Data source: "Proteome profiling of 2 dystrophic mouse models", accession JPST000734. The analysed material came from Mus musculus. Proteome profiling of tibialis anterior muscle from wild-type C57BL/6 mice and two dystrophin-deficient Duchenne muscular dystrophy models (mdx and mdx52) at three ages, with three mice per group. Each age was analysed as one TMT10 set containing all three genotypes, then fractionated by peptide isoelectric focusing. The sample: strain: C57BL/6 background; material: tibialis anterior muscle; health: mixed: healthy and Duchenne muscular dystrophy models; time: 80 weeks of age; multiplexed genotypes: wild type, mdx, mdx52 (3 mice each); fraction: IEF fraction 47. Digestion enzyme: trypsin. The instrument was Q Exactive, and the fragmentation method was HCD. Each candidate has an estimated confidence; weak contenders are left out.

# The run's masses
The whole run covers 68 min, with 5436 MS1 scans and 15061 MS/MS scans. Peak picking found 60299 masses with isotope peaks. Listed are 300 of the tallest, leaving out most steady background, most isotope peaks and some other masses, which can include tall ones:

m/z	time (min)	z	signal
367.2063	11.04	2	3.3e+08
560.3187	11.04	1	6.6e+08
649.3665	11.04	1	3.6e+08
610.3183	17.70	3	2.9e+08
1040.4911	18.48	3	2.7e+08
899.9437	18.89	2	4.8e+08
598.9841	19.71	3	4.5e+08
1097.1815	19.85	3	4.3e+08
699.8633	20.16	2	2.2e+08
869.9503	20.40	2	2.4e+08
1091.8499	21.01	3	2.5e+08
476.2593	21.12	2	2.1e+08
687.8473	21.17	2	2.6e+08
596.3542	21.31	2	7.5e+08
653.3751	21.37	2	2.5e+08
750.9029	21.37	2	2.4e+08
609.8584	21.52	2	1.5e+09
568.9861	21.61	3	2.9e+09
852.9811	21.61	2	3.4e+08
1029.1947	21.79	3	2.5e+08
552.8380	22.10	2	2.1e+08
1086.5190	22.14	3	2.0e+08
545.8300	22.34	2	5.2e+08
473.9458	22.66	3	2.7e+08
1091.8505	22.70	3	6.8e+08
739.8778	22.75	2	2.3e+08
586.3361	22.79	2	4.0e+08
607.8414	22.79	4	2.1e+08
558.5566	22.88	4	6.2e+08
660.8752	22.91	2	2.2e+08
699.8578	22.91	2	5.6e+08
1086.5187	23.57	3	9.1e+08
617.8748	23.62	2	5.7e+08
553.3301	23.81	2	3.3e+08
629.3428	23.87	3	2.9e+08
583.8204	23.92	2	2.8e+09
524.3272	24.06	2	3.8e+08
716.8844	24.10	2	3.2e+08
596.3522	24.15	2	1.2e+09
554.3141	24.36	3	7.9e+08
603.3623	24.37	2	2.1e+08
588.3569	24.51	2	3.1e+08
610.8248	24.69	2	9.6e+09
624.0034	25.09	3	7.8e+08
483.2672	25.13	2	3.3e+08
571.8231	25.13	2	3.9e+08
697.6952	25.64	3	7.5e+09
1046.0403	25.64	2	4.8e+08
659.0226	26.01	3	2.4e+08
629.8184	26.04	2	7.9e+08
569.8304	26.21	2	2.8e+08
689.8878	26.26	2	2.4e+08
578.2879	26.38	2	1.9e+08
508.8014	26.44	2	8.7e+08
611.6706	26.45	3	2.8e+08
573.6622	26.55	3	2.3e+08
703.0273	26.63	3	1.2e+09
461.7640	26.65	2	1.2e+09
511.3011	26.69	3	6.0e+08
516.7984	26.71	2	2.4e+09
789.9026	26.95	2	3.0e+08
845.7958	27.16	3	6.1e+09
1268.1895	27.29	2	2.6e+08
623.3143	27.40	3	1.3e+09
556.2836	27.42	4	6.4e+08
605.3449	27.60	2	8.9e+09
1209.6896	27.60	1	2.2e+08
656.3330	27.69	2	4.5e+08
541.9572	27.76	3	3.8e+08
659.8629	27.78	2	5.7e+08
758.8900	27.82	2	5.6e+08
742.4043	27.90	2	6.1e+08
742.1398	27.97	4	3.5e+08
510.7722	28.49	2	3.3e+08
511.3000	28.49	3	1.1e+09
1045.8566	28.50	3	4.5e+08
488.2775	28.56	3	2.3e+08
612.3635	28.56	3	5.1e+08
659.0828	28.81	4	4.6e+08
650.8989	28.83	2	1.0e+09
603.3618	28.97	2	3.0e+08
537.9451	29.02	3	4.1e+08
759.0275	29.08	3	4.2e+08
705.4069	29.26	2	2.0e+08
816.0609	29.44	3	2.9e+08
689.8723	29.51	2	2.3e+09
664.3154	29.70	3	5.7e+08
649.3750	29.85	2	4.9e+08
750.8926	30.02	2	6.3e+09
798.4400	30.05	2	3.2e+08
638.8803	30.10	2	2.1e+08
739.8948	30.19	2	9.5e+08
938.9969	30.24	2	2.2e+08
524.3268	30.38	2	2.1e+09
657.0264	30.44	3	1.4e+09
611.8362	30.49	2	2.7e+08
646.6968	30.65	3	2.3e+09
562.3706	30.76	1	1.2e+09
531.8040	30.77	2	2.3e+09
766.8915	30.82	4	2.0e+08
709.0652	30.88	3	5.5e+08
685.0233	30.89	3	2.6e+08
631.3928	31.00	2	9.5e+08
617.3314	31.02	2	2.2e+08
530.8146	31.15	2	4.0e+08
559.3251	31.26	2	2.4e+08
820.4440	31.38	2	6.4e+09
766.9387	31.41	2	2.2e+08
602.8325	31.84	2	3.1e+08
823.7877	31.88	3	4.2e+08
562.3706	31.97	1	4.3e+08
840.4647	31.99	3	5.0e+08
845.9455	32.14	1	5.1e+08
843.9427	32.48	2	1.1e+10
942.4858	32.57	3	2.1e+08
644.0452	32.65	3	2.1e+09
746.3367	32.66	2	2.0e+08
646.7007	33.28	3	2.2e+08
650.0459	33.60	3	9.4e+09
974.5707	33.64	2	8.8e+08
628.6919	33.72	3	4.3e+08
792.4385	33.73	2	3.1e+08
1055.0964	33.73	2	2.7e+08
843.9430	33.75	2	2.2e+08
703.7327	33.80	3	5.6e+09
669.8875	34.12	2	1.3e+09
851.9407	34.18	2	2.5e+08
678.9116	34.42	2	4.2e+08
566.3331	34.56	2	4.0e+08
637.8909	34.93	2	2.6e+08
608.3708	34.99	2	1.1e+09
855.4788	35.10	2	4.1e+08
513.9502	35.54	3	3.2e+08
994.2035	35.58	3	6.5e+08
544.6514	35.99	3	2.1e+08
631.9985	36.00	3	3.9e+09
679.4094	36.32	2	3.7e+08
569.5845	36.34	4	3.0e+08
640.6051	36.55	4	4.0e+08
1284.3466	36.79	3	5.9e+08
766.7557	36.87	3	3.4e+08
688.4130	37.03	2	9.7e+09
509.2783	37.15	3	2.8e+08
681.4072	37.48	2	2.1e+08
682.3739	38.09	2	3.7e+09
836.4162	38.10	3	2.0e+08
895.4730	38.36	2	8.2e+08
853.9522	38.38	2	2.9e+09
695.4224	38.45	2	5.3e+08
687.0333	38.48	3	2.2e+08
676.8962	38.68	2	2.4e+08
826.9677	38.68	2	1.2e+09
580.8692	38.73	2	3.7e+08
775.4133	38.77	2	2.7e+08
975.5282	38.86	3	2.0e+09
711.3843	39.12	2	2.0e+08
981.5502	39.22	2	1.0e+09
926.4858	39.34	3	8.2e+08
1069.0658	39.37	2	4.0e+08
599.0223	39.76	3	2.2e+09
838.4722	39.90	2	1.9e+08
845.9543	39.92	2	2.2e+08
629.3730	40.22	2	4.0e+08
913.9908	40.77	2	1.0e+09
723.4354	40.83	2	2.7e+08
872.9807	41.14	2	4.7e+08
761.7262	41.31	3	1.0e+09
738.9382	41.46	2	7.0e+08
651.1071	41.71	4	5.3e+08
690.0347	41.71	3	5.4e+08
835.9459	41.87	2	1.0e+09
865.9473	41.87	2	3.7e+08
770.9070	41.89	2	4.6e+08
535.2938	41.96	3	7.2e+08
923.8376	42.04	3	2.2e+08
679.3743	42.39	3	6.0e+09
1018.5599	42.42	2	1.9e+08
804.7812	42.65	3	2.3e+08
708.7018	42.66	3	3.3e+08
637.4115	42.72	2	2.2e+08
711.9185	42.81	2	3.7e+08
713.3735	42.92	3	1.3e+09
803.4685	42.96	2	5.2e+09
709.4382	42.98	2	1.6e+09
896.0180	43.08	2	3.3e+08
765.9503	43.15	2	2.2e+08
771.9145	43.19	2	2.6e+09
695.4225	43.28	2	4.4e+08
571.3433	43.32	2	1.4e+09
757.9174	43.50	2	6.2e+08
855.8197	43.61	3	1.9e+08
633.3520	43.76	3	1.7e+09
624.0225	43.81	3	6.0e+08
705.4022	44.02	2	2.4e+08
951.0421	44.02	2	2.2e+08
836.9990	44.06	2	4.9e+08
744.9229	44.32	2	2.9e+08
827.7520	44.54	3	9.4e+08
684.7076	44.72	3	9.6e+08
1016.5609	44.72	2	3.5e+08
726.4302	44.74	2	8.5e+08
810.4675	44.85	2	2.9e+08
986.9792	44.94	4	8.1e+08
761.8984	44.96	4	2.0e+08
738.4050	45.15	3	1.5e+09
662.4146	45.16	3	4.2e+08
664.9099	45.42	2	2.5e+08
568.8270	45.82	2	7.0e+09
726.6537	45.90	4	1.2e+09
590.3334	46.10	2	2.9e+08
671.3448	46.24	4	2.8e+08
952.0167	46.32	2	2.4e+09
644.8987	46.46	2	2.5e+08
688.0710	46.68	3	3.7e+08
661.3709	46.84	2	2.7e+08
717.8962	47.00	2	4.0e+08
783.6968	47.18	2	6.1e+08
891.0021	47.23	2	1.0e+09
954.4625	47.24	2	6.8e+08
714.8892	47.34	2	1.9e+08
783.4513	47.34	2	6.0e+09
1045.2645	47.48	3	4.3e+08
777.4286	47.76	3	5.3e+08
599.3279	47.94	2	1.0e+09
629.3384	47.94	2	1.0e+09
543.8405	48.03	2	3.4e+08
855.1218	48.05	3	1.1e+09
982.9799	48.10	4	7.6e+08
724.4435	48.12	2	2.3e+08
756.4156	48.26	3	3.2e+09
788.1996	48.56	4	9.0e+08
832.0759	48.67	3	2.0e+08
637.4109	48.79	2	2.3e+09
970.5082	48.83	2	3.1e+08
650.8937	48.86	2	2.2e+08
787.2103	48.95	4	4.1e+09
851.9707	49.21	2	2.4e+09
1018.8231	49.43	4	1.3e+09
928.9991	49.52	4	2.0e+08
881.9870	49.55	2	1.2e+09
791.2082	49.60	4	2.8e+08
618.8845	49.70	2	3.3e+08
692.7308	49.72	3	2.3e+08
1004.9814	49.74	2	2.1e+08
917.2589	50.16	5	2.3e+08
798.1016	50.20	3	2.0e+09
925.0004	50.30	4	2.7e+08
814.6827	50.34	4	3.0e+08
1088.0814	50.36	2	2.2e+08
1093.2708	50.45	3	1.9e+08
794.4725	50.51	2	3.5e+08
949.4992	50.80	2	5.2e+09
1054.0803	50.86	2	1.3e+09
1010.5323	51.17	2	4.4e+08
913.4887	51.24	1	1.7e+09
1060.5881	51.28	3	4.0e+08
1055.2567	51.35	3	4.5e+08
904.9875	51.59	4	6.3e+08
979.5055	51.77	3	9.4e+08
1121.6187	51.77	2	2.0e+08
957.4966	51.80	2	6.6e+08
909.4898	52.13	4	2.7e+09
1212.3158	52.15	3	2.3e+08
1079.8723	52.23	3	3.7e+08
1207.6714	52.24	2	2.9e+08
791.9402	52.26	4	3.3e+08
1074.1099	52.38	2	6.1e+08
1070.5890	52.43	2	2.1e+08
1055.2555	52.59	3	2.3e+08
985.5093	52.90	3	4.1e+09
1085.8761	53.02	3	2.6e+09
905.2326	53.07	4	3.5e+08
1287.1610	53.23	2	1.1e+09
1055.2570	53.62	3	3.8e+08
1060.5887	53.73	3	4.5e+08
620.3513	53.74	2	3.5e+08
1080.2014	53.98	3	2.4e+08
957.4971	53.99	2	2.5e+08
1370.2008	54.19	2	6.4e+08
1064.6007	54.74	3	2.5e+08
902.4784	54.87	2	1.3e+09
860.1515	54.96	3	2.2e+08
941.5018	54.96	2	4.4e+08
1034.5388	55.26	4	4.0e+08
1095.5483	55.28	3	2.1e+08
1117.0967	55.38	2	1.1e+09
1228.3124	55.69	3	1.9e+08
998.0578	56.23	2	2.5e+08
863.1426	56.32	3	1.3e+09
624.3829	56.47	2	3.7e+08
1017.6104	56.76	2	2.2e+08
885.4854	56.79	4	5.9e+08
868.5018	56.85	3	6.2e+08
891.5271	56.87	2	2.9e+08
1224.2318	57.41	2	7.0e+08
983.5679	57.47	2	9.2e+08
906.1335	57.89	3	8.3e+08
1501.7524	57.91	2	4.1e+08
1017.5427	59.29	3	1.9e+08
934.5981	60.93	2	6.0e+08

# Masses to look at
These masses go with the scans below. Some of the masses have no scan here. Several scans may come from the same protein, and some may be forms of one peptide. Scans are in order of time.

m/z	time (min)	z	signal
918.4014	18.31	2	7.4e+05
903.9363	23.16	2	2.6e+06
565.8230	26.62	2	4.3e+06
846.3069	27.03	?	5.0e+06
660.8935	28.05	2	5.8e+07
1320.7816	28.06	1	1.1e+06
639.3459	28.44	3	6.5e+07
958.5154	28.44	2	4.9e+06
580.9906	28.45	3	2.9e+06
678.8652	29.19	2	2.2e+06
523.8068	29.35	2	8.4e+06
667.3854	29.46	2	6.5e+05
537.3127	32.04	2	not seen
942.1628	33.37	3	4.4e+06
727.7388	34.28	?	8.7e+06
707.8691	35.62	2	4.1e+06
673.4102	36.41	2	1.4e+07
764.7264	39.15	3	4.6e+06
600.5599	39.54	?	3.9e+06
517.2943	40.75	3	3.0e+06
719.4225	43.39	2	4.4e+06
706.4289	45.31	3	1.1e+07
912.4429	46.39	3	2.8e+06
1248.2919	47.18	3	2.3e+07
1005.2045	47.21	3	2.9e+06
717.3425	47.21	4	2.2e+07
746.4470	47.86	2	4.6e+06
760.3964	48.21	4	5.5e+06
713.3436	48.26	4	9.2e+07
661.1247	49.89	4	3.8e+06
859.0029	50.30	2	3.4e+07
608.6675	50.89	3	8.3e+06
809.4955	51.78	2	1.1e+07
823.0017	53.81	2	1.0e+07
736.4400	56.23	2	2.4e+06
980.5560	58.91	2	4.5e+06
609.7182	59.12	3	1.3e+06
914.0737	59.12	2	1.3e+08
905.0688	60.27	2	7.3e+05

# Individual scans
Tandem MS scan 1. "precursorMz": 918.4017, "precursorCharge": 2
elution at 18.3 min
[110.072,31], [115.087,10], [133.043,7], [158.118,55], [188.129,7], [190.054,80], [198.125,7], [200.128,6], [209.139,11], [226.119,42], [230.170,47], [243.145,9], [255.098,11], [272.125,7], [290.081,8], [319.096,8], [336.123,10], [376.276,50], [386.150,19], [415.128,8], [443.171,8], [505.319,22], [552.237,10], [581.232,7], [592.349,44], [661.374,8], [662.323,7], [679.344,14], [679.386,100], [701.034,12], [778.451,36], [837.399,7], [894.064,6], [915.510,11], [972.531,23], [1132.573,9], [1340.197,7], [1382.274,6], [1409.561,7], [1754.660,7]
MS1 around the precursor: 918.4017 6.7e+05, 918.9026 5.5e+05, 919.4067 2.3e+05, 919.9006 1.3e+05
Best hit: (ac)-M(ox)EC(cam)PQC(cam)GHVSSEK(tmt)
Assignment confidence: near certain
Ions assigned: 376.276 = y1, 505.319 = y2, 592.349 = y3, 679.386 = y4, 778.451 = y5, 915.510 = y6, 972.531 = y7, 1132.573 = y8, 679.344 = y10^2, 190.054 = b1, 319.096 = b2, 661.374 = y4-H2O, 255.098 = b2-CH4SO, 415.128 = b3-CH4SO, 198.125 = int(PQ-CO), 226.119 = int(PQ), 290.081 = int(EC(cam)), 386.150 = int(C(cam)PQ), 443.171 = int(PQC(cam)G), 110.072 = immonium H, 133.043 = immonium C(cam), 230.170 = whole tag

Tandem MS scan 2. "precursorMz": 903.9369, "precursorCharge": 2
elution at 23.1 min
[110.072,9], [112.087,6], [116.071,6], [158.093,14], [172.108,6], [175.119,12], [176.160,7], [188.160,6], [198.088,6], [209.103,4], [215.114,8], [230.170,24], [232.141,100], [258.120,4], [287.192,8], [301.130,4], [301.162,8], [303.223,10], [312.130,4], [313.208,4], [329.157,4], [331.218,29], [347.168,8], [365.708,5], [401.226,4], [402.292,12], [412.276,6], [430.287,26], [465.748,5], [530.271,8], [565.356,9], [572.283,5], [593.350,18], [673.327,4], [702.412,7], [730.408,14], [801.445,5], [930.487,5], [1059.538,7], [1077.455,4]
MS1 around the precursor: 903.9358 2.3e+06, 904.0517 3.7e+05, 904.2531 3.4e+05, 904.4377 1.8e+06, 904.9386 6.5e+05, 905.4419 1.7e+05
Best hit: no reliable match

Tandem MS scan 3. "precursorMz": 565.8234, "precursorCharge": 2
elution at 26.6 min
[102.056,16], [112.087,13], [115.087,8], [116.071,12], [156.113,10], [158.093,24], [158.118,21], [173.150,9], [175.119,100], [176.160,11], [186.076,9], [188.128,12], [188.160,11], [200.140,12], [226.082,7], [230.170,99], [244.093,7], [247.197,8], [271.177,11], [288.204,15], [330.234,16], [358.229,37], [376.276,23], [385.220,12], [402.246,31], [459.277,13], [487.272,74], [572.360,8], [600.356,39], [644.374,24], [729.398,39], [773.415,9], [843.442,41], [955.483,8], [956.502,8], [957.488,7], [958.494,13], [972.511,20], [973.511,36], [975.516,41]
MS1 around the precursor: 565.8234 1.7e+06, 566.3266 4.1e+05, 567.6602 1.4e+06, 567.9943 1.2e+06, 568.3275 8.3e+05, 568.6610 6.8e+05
Best hit: (tmt)-QELENIR
Assignment confidence: toss-up
Other candidates: (tmt)-QELENLR (toss-up)
The I/L forms fit the peaks equally well.
Ions assigned for the leading candidate: 175.119 = y1, 288.204 = y2, 402.246 = y3, 644.374 = y5, 773.415 = y6, 358.229 = b1, 487.272 = b2, 600.356 = b3, 729.398 = b4, 843.442 = b5, 158.093 = y1-NH3, 271.177 = y2-NH3, 385.220 = y3-NH3, 330.234 = a1, 459.277 = a2, 572.360 = a3, 226.082 = int(EN-H2O), 244.093 = int(EN), 102.056 = immonium E, 112.087 = immonium R-NH3, 230.170 = whole tag

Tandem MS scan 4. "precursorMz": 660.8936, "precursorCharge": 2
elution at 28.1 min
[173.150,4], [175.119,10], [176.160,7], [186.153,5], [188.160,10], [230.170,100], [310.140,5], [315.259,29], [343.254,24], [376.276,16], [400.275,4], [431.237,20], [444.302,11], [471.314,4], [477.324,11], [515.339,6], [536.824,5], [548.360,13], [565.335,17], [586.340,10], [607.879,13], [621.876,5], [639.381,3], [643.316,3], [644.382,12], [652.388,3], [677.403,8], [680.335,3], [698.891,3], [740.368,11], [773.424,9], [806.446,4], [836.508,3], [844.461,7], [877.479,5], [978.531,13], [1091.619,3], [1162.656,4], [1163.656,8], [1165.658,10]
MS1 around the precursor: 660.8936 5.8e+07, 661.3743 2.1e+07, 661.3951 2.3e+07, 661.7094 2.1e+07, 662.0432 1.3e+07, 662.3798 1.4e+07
Best hit: (tmt)-ITAEEATK(tmt)
Assignment confidence: near certain
Ions assigned: 376.276 = y1, 477.324 = y2, 548.360 = y3, 677.403 = y4, 806.446 = y5, 877.479 = y6, 978.531 = y7, 343.254 = b1, 444.302 = b2, 515.339 = b3, 644.382 = b4, 773.424 = b5, 844.461 = b6, 315.259 = a1, 230.170 = whole tag

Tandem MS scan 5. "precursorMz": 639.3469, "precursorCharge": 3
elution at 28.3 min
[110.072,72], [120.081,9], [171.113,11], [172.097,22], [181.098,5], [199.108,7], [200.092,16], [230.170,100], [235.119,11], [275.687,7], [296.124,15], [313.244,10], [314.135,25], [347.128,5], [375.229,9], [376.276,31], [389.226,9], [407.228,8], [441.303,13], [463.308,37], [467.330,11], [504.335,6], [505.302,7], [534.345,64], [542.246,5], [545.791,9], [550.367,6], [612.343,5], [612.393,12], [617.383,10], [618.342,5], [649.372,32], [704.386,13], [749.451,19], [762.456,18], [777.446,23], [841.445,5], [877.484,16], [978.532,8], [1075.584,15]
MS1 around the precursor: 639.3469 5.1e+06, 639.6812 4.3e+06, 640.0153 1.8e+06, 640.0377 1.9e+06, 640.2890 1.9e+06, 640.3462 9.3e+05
Best hit: (tmt)-VM(ox)K(succ)HPTDLDASK(tmt)
Assignment confidence: very likely
Ions assigned: 376.276 = y1, 463.308 = y2, 534.345 = y3, 649.372 = y4, 762.456 = y5, 877.484 = y6, 978.532 = y7, 1075.584 = y8, 704.386 = b3, 841.445 = b4, 777.446 = b4-CH4SO, 171.113 = int(PT-CO), 181.098 = int(PT-H2O), 199.108 = int(PT), 235.119 = int(HP), 296.124 = int(PTD-H2O), 314.135 = int(PTD), 542.246 = int(PTDLD), 110.072 = immonium H, 230.170 = whole tag

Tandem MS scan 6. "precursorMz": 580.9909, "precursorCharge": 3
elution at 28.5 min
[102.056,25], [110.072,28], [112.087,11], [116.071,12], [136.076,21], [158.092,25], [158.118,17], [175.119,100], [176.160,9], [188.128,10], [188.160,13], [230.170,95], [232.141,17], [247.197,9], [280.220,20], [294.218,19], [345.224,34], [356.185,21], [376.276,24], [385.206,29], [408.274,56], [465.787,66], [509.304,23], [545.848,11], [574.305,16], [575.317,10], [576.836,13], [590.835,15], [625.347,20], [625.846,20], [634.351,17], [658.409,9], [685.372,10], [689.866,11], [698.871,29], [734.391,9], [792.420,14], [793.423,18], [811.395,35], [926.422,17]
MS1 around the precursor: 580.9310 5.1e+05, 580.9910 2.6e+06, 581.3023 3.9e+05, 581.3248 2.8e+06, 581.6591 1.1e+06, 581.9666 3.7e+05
Best hit: (tmt)-K(tmt)LDDSYSEAVR
Assignment confidence: near certain
Ions assigned: 175.119 = y1, 345.224 = y3, 811.395 = y7, 926.422 = y8, 294.218 = b1^2, 408.274 = b3^2, 465.787 = b4^2, 509.304 = b5^2, 590.835 = b6^2, 634.351 = b7^2, 698.871 = b8^2, 734.391 = b9^2, 158.092 = y1-NH3, 625.347 = b7-H2O^2, 689.866 = b8-H2O^2, 575.317 = parent-NH3^3, 102.056 = immonium E, 112.087 = immonium R-NH3, 136.076 = immonium Y, 230.170 = whole tag, 625.846 = b7-H2O^2 iso1

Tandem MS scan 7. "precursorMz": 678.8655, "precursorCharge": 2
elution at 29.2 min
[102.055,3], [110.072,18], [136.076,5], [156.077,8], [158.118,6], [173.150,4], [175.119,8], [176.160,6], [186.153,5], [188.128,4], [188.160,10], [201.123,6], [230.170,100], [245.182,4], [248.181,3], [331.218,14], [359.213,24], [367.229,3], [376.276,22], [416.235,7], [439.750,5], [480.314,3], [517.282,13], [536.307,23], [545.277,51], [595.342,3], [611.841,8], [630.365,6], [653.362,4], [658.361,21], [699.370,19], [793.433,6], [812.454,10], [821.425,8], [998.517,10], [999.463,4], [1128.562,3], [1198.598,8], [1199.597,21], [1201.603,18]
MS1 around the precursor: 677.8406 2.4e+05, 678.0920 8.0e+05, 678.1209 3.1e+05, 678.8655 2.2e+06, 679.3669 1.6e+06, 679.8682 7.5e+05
Best hit: (tmt)-EGEIYC(cam)K(tmt)
Assignment confidence: near certain
Ions assigned: 376.276 = y1, 536.307 = y2, 699.370 = y3, 812.454 = y4, 998.517 = y6, 359.213 = b1, 416.235 = b2, 545.277 = b3, 658.361 = b4, 821.425 = b5, 331.218 = a1, 517.282 = a3, 630.365 = a4, 793.433 = a5, 102.055 = immonium E, 136.076 = immonium Y, 230.170 = whole tag

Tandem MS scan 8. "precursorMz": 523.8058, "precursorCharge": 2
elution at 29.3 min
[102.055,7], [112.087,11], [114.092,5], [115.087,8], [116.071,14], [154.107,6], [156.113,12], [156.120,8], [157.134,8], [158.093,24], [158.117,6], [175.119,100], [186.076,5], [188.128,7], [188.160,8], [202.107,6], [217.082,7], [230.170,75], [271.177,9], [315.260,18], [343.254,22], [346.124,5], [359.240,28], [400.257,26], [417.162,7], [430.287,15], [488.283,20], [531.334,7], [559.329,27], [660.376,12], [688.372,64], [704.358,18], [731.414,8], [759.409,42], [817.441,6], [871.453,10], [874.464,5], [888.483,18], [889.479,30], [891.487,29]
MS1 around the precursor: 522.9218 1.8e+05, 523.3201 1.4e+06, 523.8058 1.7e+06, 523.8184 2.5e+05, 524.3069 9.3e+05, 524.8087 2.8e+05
Best hit: (tmt)-LSEEAIR
Assignment confidence: very likely
Other candidates: (tmt)-ISEEALR (long shot)
The I/L forms fit the peaks equally well.
Ions assigned for the leading candidate: 175.119 = y1, 359.240 = y3, 488.283 = y4, 704.358 = y6, 343.254 = b1, 430.287 = b2, 559.329 = b3, 688.372 = b4, 759.409 = b5, 158.093 = y1-NH3, 271.177 = y2-NH3, 315.260 = a1, 531.334 = a3, 660.376 = a4, 731.414 = a5, 217.082 = int(SE), 346.124 = int(SEE), 417.162 = int(SEEA), 102.055 = immonium E, 112.087 = immonium R-NH3, 230.170 = whole tag

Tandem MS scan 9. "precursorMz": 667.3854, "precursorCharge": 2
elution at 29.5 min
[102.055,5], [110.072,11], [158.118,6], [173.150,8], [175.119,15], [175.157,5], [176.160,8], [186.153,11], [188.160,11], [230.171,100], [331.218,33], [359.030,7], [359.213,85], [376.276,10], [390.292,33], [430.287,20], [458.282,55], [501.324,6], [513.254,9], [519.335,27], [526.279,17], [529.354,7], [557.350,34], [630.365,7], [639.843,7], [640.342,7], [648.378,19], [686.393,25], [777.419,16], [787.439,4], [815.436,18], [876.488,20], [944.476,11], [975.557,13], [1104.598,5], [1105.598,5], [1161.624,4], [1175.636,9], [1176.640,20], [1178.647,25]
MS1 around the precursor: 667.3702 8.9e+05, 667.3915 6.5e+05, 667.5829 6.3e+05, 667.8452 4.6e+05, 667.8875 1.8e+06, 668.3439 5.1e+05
Best hit: (tmt)-EVVEEE(me)K(tmt)
Assignment confidence: very likely
Ions assigned: 376.276 = y1, 519.335 = y2, 648.378 = y3, 777.419 = y4, 876.488 = y5, 975.557 = y6, 359.213 = b1, 458.282 = b2, 557.350 = b3, 686.393 = b4, 815.436 = b5, 501.324 = y2-H2O, 630.365 = y3-H2O, 331.218 = a1, 430.287 = a2, 529.354 = a3, 787.439 = a5, 102.055 = immonium E, 230.171 = whole tag

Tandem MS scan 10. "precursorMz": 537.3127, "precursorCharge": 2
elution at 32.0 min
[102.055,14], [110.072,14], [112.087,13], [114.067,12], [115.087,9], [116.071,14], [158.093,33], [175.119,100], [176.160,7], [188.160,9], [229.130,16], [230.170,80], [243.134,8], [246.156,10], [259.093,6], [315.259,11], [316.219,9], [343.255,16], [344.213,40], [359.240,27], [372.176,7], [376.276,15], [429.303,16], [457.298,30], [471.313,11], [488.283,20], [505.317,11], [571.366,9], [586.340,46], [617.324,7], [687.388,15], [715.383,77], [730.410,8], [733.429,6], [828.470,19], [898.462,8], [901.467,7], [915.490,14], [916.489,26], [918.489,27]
Best hit: (tmt)-NIEELAR
Assignment confidence: near certain
Ions assigned: 175.119 = y1, 246.156 = y2, 359.240 = y3, 488.283 = y4, 617.324 = y5, 730.410 = y6, 344.213 = b1, 457.298 = b2, 586.340 = b3, 715.383 = b4, 828.470 = b5, 158.093 = y1-NH3, 229.130 = y2-NH3, 316.219 = a1, 429.303 = a2, 687.388 = a4, 243.134 = int(IE), 259.093 = int(EE), 372.176 = int(IEE), 102.055 = immonium E, 112.087 = immonium R-NH3, 230.170 = whole tag

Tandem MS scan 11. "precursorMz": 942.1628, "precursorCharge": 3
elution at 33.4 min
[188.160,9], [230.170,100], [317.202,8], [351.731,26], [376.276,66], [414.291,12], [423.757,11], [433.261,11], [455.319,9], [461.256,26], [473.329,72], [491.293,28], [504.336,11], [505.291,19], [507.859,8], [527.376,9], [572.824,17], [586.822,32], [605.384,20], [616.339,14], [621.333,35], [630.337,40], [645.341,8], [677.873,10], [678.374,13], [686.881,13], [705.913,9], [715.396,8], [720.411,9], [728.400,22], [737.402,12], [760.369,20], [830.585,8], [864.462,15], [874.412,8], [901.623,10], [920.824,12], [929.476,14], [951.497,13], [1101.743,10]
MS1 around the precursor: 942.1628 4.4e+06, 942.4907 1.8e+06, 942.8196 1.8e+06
Best hit: (tmt)-SGSPSDNSGAEEM(ox)EVSLAK(tmt)PK(tmt) isolated at M+1
Assignment confidence: near certain
Ions assigned: 376.276 = y1, 473.329 = y2, 830.585 = y3, 901.623 = y4, 507.859 = y5^2, 1101.743 = y6, 317.202 = b1, 461.256 = b3, 645.341 = b5, 760.369 = b6, 874.412 = b7, 455.319 = y2-H2O, 433.261 = a3, 230.170 = whole tag

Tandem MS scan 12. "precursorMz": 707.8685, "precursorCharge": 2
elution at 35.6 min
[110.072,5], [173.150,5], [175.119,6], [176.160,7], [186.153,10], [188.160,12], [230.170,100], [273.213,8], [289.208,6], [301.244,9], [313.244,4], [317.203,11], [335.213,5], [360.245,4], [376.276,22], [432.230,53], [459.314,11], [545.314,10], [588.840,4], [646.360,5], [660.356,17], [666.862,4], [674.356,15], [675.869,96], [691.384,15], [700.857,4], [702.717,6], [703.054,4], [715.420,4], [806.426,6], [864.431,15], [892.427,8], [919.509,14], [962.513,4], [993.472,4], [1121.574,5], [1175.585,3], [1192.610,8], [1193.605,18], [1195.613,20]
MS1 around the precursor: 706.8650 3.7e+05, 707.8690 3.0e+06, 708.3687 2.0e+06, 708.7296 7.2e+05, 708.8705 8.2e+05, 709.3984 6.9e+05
Best hit: (tmt)-EVSEAM(ox)M(ox)K(tmt)
Assignment confidence: very likely
Ions assigned: 376.276 = y1, 545.314 = b3, 674.356 = b4, 892.427 = b6, 459.314 = y2-CH4SO, 806.426 = y5-CH4SO, 646.360 = a4, 864.431 = a6, 675.869 = parent-CH4SO^2, 230.170 = whole tag

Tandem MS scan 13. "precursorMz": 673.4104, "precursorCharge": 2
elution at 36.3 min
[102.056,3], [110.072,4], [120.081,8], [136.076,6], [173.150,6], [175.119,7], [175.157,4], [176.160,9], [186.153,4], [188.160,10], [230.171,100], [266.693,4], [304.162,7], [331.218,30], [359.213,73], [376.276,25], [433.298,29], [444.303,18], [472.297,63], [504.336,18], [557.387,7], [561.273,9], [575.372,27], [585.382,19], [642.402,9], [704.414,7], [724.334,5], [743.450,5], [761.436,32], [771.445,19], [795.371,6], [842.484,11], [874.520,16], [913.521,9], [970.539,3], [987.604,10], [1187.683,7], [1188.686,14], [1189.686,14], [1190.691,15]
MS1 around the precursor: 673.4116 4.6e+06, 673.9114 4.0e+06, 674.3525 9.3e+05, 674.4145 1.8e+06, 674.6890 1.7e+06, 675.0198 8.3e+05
Best hit: (tmt)-ELIGEAAGK(tmt)
Assignment confidence: near certain
Ions assigned: 376.276 = y1, 433.298 = y2, 504.336 = y3, 575.372 = y4, 704.414 = y5, 761.436 = y6, 874.520 = y7, 987.604 = y8, 359.213 = b1, 472.297 = b2, 585.382 = b3, 642.402 = b4, 771.445 = b5, 842.484 = b6, 913.521 = b7, 970.539 = b8, 331.218 = a1, 444.303 = a2, 557.387 = a3, 743.450 = a5, 102.056 = immonium E, 230.171 = whole tag

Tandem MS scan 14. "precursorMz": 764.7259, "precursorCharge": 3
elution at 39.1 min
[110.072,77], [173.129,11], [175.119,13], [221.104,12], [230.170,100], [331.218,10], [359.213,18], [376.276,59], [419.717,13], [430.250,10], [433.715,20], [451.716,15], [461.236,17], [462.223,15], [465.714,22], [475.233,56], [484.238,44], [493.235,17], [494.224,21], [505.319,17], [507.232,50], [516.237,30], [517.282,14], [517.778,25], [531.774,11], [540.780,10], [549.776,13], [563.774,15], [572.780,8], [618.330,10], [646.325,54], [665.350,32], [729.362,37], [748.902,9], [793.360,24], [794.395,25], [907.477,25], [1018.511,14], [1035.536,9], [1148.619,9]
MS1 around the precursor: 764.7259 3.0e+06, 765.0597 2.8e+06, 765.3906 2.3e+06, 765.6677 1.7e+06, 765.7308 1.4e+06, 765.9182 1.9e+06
Best hit: (tmt)-EASEM(ox)HTLLQLEC(cam)EK(tmt)
Assignment confidence: near certain
Ions assigned: 376.276 = y1, 505.319 = y2, 665.350 = y3, 794.395 = y4, 907.477 = y5, 1035.536 = y6, 1148.619 = y7, 359.213 = b1, 430.250 = b2, 517.282 = b3, 646.325 = b4, 793.360 = b5, 465.714 = b6^2, 516.237 = b7^2, 572.780 = b8^2, 1018.511 = y6-NH3, 729.362 = b5-CH4SO, 507.232 = b7-H2O^2, 563.774 = b8-H2O^2, 331.218 = a1, 618.330 = a4, 110.072 = immonium H, 230.170 = whole tag

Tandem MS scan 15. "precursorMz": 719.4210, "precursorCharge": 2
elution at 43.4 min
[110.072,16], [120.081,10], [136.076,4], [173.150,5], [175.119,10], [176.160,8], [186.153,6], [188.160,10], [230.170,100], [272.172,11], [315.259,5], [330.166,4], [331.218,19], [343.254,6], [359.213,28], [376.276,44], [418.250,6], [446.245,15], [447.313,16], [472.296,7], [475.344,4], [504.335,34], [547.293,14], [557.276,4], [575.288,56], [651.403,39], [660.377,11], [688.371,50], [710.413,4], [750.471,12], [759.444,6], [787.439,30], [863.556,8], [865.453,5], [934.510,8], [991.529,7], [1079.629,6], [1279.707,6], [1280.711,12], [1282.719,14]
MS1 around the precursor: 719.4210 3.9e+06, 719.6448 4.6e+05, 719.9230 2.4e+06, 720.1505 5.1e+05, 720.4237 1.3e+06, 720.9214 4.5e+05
Best hit: (tmt)-ESELVFGAK(tmt)
Assignment confidence: near certain
Ions assigned: 376.276 = y1, 447.313 = y2, 504.335 = y3, 651.403 = y4, 750.471 = y5, 863.556 = y6, 1079.629 = y8, 359.213 = b1, 446.245 = b2, 575.288 = b3, 688.371 = b4, 787.439 = b5, 934.510 = b6, 991.529 = b7, 557.276 = b3-H2O, 331.218 = a1, 418.250 = a2, 547.293 = a3, 660.377 = a4, 759.444 = a5, 710.413 = parent-H2O^2, 330.166 = int(SEL), 120.081 = immonium F, 230.170 = whole tag

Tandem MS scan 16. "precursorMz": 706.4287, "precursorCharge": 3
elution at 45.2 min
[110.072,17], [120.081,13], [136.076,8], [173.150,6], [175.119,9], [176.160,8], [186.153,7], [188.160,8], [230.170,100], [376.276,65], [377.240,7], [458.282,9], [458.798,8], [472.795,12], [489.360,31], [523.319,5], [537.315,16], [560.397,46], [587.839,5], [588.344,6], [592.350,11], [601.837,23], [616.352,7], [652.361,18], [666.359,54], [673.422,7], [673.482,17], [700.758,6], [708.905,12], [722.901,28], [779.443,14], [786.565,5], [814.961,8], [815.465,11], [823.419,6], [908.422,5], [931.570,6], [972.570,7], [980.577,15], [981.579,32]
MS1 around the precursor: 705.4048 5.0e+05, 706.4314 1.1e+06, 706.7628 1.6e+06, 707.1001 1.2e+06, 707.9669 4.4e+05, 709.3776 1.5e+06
Best hit: (tmt)-K(succ)K(tmt)EEEELIALK(tmt)
Assignment confidence: very likely
Ions assigned: 376.276 = y1, 489.360 = y2, 560.397 = y3, 673.482 = y4, 786.565 = y5, 458.282 = b1, 472.795 = b3^2, 537.315 = b4^2, 601.837 = b5^2, 666.359 = b6^2, 722.901 = b7^2, 779.443 = b8^2, 814.961 = b9^2, 700.758 = parent-NH3^3, 616.352 = int(K(tmt)EE), 230.170 = whole tag, 815.465 = b9^2 iso1

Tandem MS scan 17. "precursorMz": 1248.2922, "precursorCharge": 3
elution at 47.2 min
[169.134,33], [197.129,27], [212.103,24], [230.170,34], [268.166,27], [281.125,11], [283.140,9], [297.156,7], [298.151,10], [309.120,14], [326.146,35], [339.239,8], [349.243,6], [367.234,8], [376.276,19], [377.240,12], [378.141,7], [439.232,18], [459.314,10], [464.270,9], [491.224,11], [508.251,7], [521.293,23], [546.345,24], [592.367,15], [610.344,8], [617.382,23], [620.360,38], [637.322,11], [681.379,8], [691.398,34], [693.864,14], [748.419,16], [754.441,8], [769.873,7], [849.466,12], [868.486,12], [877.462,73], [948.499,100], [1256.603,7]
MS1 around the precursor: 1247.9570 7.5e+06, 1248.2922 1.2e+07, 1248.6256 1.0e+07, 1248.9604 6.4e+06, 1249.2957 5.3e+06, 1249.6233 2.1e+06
Best hit: (tmt)-FSGVAGEAPNNLSVPVAVGSGPGQGDTDNHASM(ox)K(tmt) isolated at M+1
Assignment confidence: very likely
Ions assigned: 376.276 = y1, 610.344 = y3, 681.379 = y4, 377.240 = b1, 464.270 = b2, 521.293 = b3, 620.360 = b4, 691.398 = b5, 748.419 = b6, 877.462 = b7, 948.499 = b8, 459.314 = y2-CH4SO, 546.345 = y3-CH4SO, 617.382 = y4-CH4SO, 754.441 = y5-CH4SO, 868.486 = y6-CH4SO, 1256.603 = b11-NH3, 349.243 = a1, 592.367 = a4, 849.466 = a7, 169.134 = int(VP-CO), 197.129 = int(VP), 212.103 = int(PN), 268.166 = int(PVA), 283.140 = int(APN), 326.146 = int(PNN), 367.234 = int(VPVA), 439.232 = int(PNNL), 230.170 = whole tag

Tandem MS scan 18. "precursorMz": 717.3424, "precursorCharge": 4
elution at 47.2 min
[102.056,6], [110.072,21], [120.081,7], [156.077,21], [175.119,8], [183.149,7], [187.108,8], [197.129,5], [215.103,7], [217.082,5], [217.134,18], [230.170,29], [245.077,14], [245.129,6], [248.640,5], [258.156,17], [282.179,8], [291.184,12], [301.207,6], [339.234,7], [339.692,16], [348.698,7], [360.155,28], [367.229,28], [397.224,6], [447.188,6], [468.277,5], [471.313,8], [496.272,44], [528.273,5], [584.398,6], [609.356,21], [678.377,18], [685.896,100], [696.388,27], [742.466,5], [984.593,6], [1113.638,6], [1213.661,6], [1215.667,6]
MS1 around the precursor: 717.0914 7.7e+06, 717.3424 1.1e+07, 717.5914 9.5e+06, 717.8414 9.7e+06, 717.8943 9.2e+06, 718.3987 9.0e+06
Best hit: (tmt)-HEISPGHDGAWN(deam)DSQLQEM(ox)AQLR isolated at M+1
Assignment confidence: long shot
Other candidates: (tmt)-HEISPGHDGAWNDSQLQ(deam)EM(ox)AQLR isolated at M+1 (long shot); (tmt)-HEISPGHDGAWNDSQLQEM(ox)AQ(deam)LR isolated at M+1 (long shot); (tmt)-HEISPGHDGAWNDSQ(deam)LQEM(ox)AQLR isolated at M+1 (long shot)
Ions assigned for the leading candidate: 175.119 = y1, 367.229 = b1, 496.272 = b2, 248.640 = b2^2, 609.356 = b3, 696.388 = b4, 348.698 = b4^2, 397.224 = b5^2, 678.377 = b4-H2O, 339.692 = b4-H2O^2, 339.234 = a1, 468.277 = a2, 102.056 = immonium E, 110.072 = immonium H, 230.170 = whole tag

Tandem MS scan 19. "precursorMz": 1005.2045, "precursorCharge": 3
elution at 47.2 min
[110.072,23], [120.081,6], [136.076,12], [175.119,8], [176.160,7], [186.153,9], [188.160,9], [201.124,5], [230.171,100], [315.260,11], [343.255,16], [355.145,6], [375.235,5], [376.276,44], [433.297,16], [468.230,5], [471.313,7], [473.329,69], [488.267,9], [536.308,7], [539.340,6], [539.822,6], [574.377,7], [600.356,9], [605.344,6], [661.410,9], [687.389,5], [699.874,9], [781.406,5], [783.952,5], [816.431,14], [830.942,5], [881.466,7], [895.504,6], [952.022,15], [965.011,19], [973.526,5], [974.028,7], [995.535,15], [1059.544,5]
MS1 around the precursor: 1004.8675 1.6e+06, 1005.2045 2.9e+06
Best hit: (tmt)-LQESEPIRSEYVTVQESFSTPK(tmt) isolated at M+1
Assignment confidence: near certain
Ions assigned: 376.276 = y1, 473.329 = y2, 574.377 = y3, 661.410 = y4, 895.504 = y6, 343.255 = b1, 471.313 = b2, 600.356 = b3, 687.389 = b4, 816.431 = b5, 699.874 = b10^2, 781.406 = b11^2, 830.942 = b12^2, 881.466 = b13^2, 1059.544 = b16^2, 315.260 = a1, 201.124 = int(VT), 120.081 = immonium F, 136.076 = immonium Y, 230.171 = whole tag

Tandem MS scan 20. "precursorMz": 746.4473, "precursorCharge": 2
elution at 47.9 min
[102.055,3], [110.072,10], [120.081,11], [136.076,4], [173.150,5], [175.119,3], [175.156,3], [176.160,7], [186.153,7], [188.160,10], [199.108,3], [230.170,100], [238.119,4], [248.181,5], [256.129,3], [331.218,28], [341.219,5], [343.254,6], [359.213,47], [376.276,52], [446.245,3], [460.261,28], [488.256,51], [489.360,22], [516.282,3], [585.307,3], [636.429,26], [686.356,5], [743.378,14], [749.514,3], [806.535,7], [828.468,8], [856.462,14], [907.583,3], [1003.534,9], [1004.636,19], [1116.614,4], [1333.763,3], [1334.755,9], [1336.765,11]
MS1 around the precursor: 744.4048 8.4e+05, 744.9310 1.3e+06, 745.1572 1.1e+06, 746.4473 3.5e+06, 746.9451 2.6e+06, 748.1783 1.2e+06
Best hit: (tmt)-EEPTGIFLK(tmt)
Assignment confidence: near certain
Ions assigned: 376.276 = y1, 489.360 = y2, 636.429 = y3, 749.514 = y4, 806.535 = y5, 907.583 = y6, 1004.636 = y7, 359.213 = b1, 488.256 = b2, 585.307 = b3, 686.356 = b4, 743.378 = b5, 856.462 = b6, 1003.534 = b7, 1116.614 = b8, 331.218 = a1, 460.261 = a2, 828.468 = a6, 199.108 = int(PT), 238.119 = int(PTG-H2O), 256.129 = int(PTG), 516.282 = int(PTGIF), 102.055 = immonium E, 120.081 = immonium F, 230.170 = whole tag

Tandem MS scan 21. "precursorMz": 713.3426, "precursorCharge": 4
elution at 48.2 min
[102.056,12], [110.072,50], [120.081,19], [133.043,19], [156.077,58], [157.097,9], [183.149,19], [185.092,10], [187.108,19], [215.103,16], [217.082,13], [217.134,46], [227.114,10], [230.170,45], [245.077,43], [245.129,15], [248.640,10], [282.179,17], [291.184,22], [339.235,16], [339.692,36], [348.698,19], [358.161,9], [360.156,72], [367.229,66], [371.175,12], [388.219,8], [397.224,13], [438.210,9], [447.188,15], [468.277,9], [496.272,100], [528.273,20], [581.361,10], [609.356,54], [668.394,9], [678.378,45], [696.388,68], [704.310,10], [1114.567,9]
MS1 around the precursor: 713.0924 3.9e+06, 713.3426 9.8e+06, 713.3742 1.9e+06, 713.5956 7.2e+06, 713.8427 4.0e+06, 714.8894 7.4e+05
Best hit: not identified

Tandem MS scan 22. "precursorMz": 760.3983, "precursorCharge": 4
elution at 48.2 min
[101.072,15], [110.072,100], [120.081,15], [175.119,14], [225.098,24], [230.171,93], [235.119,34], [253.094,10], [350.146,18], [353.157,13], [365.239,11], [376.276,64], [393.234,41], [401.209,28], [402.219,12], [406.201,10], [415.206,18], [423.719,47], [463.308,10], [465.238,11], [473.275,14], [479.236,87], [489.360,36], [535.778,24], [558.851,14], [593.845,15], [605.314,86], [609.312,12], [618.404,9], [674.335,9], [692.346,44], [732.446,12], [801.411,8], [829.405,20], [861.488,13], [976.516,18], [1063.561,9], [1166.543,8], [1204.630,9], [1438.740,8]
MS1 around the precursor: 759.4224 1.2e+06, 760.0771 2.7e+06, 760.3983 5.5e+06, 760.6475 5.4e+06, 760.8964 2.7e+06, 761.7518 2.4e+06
Best hit: (tmt)-YPDSHQLFVGNLPHDIDENELK(tmt)
Assignment confidence: near certain
Ions assigned: 376.276 = y1, 489.360 = y2, 618.404 = y3, 732.446 = y4, 861.488 = y5, 976.516 = y6, 1204.630 = y8, 1438.740 = y10, 393.234 = b1, 605.314 = b3, 692.346 = b4, 829.405 = b5, 415.206 = b5^2, 479.236 = b6^2, 535.778 = b7^2, 609.312 = b8^2, 674.335 = b4-H2O, 406.201 = b5-H2O^2, 365.239 = a1, 801.411 = a5, 225.098 = int(SH), 235.119 = int(PH), 253.094 = int(HD), 350.146 = int(PHD), 353.157 = int(SHQ), 101.072 = immonium Q, 110.072 = immonium H, 120.081 = immonium F, 230.171 = whole tag

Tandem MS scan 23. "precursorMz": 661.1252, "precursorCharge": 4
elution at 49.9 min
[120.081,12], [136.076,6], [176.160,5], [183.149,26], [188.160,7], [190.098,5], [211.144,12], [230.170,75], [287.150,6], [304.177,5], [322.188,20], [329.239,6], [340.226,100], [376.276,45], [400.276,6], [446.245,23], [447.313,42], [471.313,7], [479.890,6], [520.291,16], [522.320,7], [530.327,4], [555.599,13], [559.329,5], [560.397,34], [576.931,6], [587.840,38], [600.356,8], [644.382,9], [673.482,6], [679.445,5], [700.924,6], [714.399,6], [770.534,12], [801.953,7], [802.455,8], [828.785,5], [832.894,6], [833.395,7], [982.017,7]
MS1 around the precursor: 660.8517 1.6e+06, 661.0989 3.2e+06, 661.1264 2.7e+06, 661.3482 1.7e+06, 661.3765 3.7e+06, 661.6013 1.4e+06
Best hit: (tmt)-TDLE(me)K(tmt)DIISDTSGDFRK(tmt)
Assignment confidence: very likely
Ions assigned: 376.276 = y1, 679.445 = y3, 340.226 = y3^2, 520.291 = y7^2, 446.245 = b2, 559.329 = b3, 530.327 = b5^2, 587.840 = b6^2, 644.382 = b7^2, 700.924 = b8^2, 801.953 = b10^2, 982.017 = b14^2, 304.177 = int(FR), 120.081 = immonium F, 230.170 = whole tag, 802.455 = b10^2 iso1

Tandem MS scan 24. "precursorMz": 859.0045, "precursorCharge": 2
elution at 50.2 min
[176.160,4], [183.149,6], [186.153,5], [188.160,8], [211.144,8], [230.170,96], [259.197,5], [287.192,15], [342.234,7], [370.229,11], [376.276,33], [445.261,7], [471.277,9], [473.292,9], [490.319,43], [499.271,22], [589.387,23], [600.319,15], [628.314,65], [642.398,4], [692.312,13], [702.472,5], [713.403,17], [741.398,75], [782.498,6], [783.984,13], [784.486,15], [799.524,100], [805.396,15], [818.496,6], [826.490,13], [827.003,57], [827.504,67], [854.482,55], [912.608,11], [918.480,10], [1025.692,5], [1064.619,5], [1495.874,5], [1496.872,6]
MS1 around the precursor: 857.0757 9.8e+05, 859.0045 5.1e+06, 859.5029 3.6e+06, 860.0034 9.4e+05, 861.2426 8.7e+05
Best hit: (tmt)-GM(ox)EELIPLVNK(tmt)
Assignment confidence: near certain
Ions assigned: 376.276 = y1, 490.319 = y2, 589.387 = y3, 702.472 = y4, 799.524 = y5, 912.608 = y6, 1025.692 = y7, 642.398 = y9^2, 287.192 = b1, 692.312 = b4, 805.396 = b5, 918.480 = b6, 473.292 = y2-NH3, 782.498 = y5-NH3, 370.229 = b2-CH4SO, 499.271 = b3-CH4SO, 628.314 = b4-CH4SO, 741.398 = b5-CH4SO, 854.482 = b6-CH4SO, 1064.619 = b8-CH4SO, 259.197 = a1, 827.003 = parent-CH4SO^2, 230.170 = whole tag, 827.504 = parent-CH4SO^2 iso1

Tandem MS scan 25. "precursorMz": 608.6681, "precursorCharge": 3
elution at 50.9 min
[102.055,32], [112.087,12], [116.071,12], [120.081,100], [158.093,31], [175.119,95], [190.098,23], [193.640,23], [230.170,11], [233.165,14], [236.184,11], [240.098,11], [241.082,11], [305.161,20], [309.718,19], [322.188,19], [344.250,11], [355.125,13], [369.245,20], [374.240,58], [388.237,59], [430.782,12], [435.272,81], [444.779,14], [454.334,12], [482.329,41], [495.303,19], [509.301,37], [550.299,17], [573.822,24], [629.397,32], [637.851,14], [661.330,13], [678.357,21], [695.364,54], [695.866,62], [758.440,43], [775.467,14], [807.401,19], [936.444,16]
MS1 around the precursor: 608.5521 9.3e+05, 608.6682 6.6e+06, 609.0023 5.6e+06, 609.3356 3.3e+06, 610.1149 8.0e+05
Best hit: (tmt)-RLFELEEQDLFR
Assignment confidence: near certain
Ions assigned: 175.119 = y1, 322.188 = y2, 435.272 = y3, 550.299 = y4, 678.357 = y5, 807.401 = y6, 936.444 = y7, 193.640 = b1^2, 775.467 = b4, 388.237 = b4^2, 444.779 = b5^2, 509.301 = b6^2, 573.822 = b7^2, 637.851 = b8^2, 695.364 = b9^2, 158.093 = y1-NH3, 305.161 = y2-NH3, 661.330 = y5-NH3, 482.329 = b2-NH3, 629.397 = b3-NH3, 758.440 = b4-NH3, 102.055 = immonium E, 112.087 = immonium R-NH3, 120.081 = immonium F, 230.170 = whole tag, 695.866 = b9^2 iso1

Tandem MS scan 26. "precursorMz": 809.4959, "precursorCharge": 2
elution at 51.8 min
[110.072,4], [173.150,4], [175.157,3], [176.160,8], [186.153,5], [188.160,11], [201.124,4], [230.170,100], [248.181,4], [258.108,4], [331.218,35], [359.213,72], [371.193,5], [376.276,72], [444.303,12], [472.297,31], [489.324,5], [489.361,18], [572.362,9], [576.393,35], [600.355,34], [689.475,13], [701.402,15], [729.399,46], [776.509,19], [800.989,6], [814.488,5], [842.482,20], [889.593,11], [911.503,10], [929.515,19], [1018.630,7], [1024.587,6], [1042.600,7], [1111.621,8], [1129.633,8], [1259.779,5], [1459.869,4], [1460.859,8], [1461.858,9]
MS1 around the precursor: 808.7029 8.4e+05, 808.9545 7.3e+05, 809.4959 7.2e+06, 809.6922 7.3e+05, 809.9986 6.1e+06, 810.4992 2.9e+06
Best hit: (tmt)-ELQELSLSIK(tmt)
Assignment confidence: near certain
Ions assigned: 376.276 = y1, 489.361 = y2, 576.393 = y3, 689.475 = y4, 776.509 = y5, 889.593 = y6, 1018.630 = y7, 1259.779 = y9, 359.213 = b1, 472.297 = b2, 600.355 = b3, 729.399 = b4, 842.482 = b5, 929.515 = b6, 1042.600 = b7, 1129.633 = b8, 911.503 = b6-H2O, 1024.587 = b7-H2O, 1111.621 = b8-H2O, 331.218 = a1, 444.303 = a2, 572.362 = a3, 701.402 = a4, 814.488 = a5, 800.989 = parent-NH3^2, 201.124 = int(LS), 258.108 = int(QE), 371.193 = int(LQE), 230.170 = whole tag

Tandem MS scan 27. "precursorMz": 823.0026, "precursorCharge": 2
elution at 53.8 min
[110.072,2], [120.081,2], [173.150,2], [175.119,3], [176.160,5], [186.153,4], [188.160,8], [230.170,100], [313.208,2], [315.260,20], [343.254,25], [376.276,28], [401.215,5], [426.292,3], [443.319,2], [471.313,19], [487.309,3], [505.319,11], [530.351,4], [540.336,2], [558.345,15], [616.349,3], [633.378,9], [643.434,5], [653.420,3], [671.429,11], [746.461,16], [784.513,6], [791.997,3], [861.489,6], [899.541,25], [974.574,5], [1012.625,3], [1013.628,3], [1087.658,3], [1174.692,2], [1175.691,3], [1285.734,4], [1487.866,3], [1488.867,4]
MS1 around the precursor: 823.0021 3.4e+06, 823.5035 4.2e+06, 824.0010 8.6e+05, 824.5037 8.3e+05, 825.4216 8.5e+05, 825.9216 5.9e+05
Best hit: (tmt)-IQSLLDIQEK(tmt)
Assignment confidence: near certain
Ions assigned: 376.276 = y1, 505.319 = y2, 633.378 = y3, 746.461 = y4, 861.489 = y5, 974.574 = y6, 1087.658 = y7, 1174.692 = y8, 343.254 = b1, 471.313 = b2, 558.345 = b3, 671.429 = b4, 784.513 = b5, 899.541 = b6, 1012.625 = b7, 487.309 = y2-H2O, 616.349 = y3-NH3, 540.336 = b3-H2O, 653.420 = b4-H2O, 315.260 = a1, 443.319 = a2, 530.351 = a3, 643.434 = a4, 230.170 = whole tag, 1013.628 = b7 iso1, 1175.691 = y8 iso1

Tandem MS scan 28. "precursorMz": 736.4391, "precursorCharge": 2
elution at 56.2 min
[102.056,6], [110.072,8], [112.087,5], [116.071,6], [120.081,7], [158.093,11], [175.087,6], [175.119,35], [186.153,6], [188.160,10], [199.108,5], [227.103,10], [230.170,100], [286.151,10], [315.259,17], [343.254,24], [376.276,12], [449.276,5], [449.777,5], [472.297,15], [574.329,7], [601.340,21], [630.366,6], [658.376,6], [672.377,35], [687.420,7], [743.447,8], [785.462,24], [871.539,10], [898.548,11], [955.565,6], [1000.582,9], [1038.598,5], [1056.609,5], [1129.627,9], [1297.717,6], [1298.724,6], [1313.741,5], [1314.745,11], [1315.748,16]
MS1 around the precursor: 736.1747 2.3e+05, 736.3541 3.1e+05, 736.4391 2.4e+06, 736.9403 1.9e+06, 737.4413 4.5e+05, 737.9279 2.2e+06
Best hit: (tmt)-LEEAILGTIGAR
Assignment confidence: near certain
Ions assigned: 175.119 = y1, 574.329 = y6, 687.420 = y7, 871.539 = y9, 1000.582 = y10, 1129.627 = y11, 343.254 = b1, 472.297 = b2, 601.340 = b3, 672.377 = b4, 785.462 = b5, 898.548 = b6, 955.565 = b7, 1056.609 = b8, 158.093 = y1-NH3, 286.151 = y3-NH3, 1038.598 = b8-H2O, 315.259 = a1, 102.056 = immonium E, 112.087 = immonium R-NH3, 230.170 = whole tag

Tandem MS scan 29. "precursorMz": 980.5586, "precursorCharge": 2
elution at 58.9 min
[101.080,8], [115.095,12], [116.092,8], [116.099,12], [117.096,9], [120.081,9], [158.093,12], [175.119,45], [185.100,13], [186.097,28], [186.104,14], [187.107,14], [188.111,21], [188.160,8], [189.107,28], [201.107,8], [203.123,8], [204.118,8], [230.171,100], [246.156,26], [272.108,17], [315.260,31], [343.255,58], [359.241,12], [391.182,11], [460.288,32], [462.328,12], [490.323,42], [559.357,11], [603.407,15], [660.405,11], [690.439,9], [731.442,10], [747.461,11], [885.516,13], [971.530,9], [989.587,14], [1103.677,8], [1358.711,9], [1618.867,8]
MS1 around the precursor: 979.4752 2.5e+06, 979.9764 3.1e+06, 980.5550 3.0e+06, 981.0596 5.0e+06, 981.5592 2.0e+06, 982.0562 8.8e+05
Best hit: (tmt)-LFLSGLELVQQGAEAR
Assignment confidence: near certain
Ions assigned: 175.119 = y1, 246.156 = y2, 971.530 = y9, 343.255 = b1, 490.323 = b2, 603.407 = b3, 690.439 = b4, 747.461 = b5, 989.587 = b7, 158.093 = y1-NH3, 315.260 = a1, 462.328 = a2, 120.081 = immonium F, 230.171 = whole tag

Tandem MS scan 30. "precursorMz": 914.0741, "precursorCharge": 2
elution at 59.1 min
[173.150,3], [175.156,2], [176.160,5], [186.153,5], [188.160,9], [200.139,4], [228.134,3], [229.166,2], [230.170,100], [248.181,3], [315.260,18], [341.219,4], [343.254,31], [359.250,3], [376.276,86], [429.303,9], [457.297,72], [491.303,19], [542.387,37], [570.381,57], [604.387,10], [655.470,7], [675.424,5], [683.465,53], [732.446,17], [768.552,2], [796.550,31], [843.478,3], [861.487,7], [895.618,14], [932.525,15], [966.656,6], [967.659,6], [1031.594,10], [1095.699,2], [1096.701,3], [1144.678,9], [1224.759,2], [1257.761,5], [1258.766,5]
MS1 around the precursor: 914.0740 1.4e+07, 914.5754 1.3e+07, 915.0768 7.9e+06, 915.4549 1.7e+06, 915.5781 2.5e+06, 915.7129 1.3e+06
Best hit: (tmt)-LNIIIVAEGAIDK(tmt)
Assignment confidence: near certain
Ions assigned: 376.276 = y1, 491.303 = y2, 604.387 = y3, 675.424 = y4, 732.446 = y5, 861.487 = y6, 932.525 = y7, 1031.594 = y8, 1144.678 = y9, 1257.761 = y10, 343.254 = b1, 457.297 = b2, 570.381 = b3, 683.465 = b4, 796.550 = b5, 895.618 = b6, 966.656 = b7, 1095.699 = b8, 359.250 = y1-NH3, 843.478 = y6-H2O, 315.260 = a1, 429.303 = a2, 542.387 = a3, 655.470 = a4, 768.552 = a5, 200.139 = int(NI-CO), 228.134 = int(NI), 341.219 = int(NII), 230.170 = whole tag, 967.659 = b7 iso1, 1258.766 = y10 iso1

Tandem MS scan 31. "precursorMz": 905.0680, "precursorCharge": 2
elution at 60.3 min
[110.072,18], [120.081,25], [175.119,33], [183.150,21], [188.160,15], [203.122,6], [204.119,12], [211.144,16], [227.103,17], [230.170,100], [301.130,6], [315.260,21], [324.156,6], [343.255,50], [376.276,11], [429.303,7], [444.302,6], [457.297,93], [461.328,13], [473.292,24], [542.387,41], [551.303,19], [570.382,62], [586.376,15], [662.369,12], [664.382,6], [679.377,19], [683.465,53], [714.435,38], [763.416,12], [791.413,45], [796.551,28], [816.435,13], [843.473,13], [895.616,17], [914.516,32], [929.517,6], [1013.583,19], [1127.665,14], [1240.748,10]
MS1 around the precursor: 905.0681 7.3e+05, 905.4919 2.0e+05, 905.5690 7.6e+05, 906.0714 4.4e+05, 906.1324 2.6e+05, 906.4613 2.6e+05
Compared with scan 30, this peptide measures about 18.01 Da lighter. The peaks in common include scan 30's b1, b2, b3, b4, b5, b6 and y1. Shifted by that mass: scan 30's y2 to 473.292, y3 to 586.376, y5 to 714.435, y6 to 843.473, y7 to 914.516.
Best hit: (tmt)-LNIIIVAEGAID(-h2o)K(tmt)
Assignment confidence: very likely
Ions assigned: 376.276 = y1, 473.292 = y2, 586.376 = y3, 714.435 = y5, 843.473 = y6, 914.516 = y7, 1013.583 = y8, 343.255 = b1, 457.297 = b2, 570.382 = b3, 683.465 = b4, 796.551 = b5, 895.616 = b6, 315.260 = a1, 429.303 = a2, 542.387 = a3, 230.170 = whole tag

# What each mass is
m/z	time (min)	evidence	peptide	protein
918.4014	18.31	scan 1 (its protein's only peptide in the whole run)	(ac)-M(ox)EC(cam)PQC(cam)GHVSSEK(tmt)	Rnf213 (rests on one peptide)
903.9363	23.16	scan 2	unknown	-
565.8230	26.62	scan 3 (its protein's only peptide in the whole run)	(tmt)-QELENIR (I or L uncertain)	Cyth1 (or a close relative) (rests on one peptide)
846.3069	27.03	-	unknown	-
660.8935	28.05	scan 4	(tmt)-ITAEEATK(tmt)	Pfkm (or a close relative)
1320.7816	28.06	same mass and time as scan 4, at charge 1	(tmt)-ITAEEATK(tmt)	Pfkm (or a close relative)
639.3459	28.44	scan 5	(tmt)-VM(ox)K(succ)HPTDLDASK(tmt)	Ckmt2
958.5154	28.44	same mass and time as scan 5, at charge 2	(tmt)-VM(ox)K(succ)HPTDLDASK(tmt)	Ckmt2
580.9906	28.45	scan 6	(tmt)-K(tmt)LDDSYSEAVR	Ktn1
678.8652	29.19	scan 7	(tmt)-EGEIYC(cam)K(tmt)	Csrp2
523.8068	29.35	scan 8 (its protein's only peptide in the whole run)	(tmt)-LSEEAIR	Crocc (or a close relative) (rests on one peptide)
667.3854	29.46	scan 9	(tmt)-EVVEEE(me)K(tmt)	Mybpc2
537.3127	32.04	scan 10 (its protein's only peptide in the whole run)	(tmt)-NIEELAR	Vps37a (or a close relative) (rests on one peptide)
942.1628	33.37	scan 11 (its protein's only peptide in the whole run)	(tmt)-SGSPSDNSGAEEM(ox)EVSLAK(tmt)PK(tmt) isolated at M+1	Akt1 (rests on one peptide)
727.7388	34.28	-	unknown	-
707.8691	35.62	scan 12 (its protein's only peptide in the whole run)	(tmt)-EVSEAM(ox)M(ox)K(tmt)	Edrf1 (rests on one peptide)
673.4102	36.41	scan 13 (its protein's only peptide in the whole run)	(tmt)-ELIGEAAGK(tmt)	Asl (rests on one peptide)
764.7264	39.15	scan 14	(tmt)-EASEM(ox)HTLLQLEC(cam)EK(tmt)	Ktn1
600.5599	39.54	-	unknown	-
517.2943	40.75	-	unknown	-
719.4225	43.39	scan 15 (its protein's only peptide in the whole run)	(tmt)-ESELVFGAK(tmt)	Nos3 (rests on one peptide)
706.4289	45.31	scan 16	(tmt)-K(succ)K(tmt)EEEELIALK(tmt)	Tnnt3 (or a close relative)
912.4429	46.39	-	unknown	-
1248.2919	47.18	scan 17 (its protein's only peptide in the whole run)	(tmt)-FSGVAGEAPNNLSVPVAVGSGPGQGDTDNHASM(ox)K(tmt) isolated at M+1	Fhod1 (rests on one peptide)
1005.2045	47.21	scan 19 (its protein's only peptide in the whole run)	(tmt)-LQESEPIRSEYVTVQESFSTPK(tmt) isolated at M+1	Pecam1 (rests on one peptide)
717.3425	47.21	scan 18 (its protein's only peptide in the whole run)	(tmt)-HEISPGHDGAWN(deam)DSQLQEM(ox)AQLR isolated at M+1 (only a guess)	Atg16l1, if the peptide is right (rests on one peptide)
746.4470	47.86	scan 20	(tmt)-EEPTGIFLK(tmt)	Mybpc2
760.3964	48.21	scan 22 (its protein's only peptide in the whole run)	(tmt)-YPDSHQLFVGNLPHDIDENELK(tmt)	G3bp2 (rests on one peptide)
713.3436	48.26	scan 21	unknown	-
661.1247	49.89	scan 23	(tmt)-TDLE(me)K(tmt)DIISDTSGDFRK(tmt)	Anxa2
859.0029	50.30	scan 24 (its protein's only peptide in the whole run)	(tmt)-GM(ox)EELIPLVNK(tmt)	Dnm2 (rests on one peptide)
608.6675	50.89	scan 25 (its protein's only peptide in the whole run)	(tmt)-RLFELEEQDLFR	Ehd2 (rests on one peptide)
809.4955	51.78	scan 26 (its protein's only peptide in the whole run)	(tmt)-ELQELSLSIK(tmt)	Ufl1 (rests on one peptide)
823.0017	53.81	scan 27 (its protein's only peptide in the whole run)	(tmt)-IQSLLDIQEK(tmt)	Usp7 (rests on one peptide)
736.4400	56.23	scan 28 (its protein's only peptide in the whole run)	(tmt)-LEEAILGTIGAR	Dock6 (rests on one peptide)
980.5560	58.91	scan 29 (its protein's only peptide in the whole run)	(tmt)-LFLSGLELVQQGAEAR	Tp53rkb (rests on one peptide)
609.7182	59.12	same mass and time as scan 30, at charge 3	(tmt)-LNIIIVAEGAIDK(tmt)	Pfkm
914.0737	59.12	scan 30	(tmt)-LNIIIVAEGAIDK(tmt)	Pfkm
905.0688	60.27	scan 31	(tmt)-LNIIIVAEGAID(-h2o)K(tmt)	Pfkm

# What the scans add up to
- Scans 4, 30 and 31: 2 peptides of ATP-dependent 6-phosphofructokinase, muscle type (Pfkm, P47857). These scans cover residues 145-152 and 257-269 of its 780 residues. 1 of the peptides could also come from a close relative.
- Scans 6 and 14: 2 peptides of Kinectin (Ktn1, Q61595). These scans cover residues 1100-1114 and 1216-1226 of its 1327 residues.
- Scans 9 and 20: 2 peptides of Myosin-binding protein C, fast-type (Mybpc2, Q5XKE0). These scans cover residues 44-52 and 188-194 of its 1136 residues.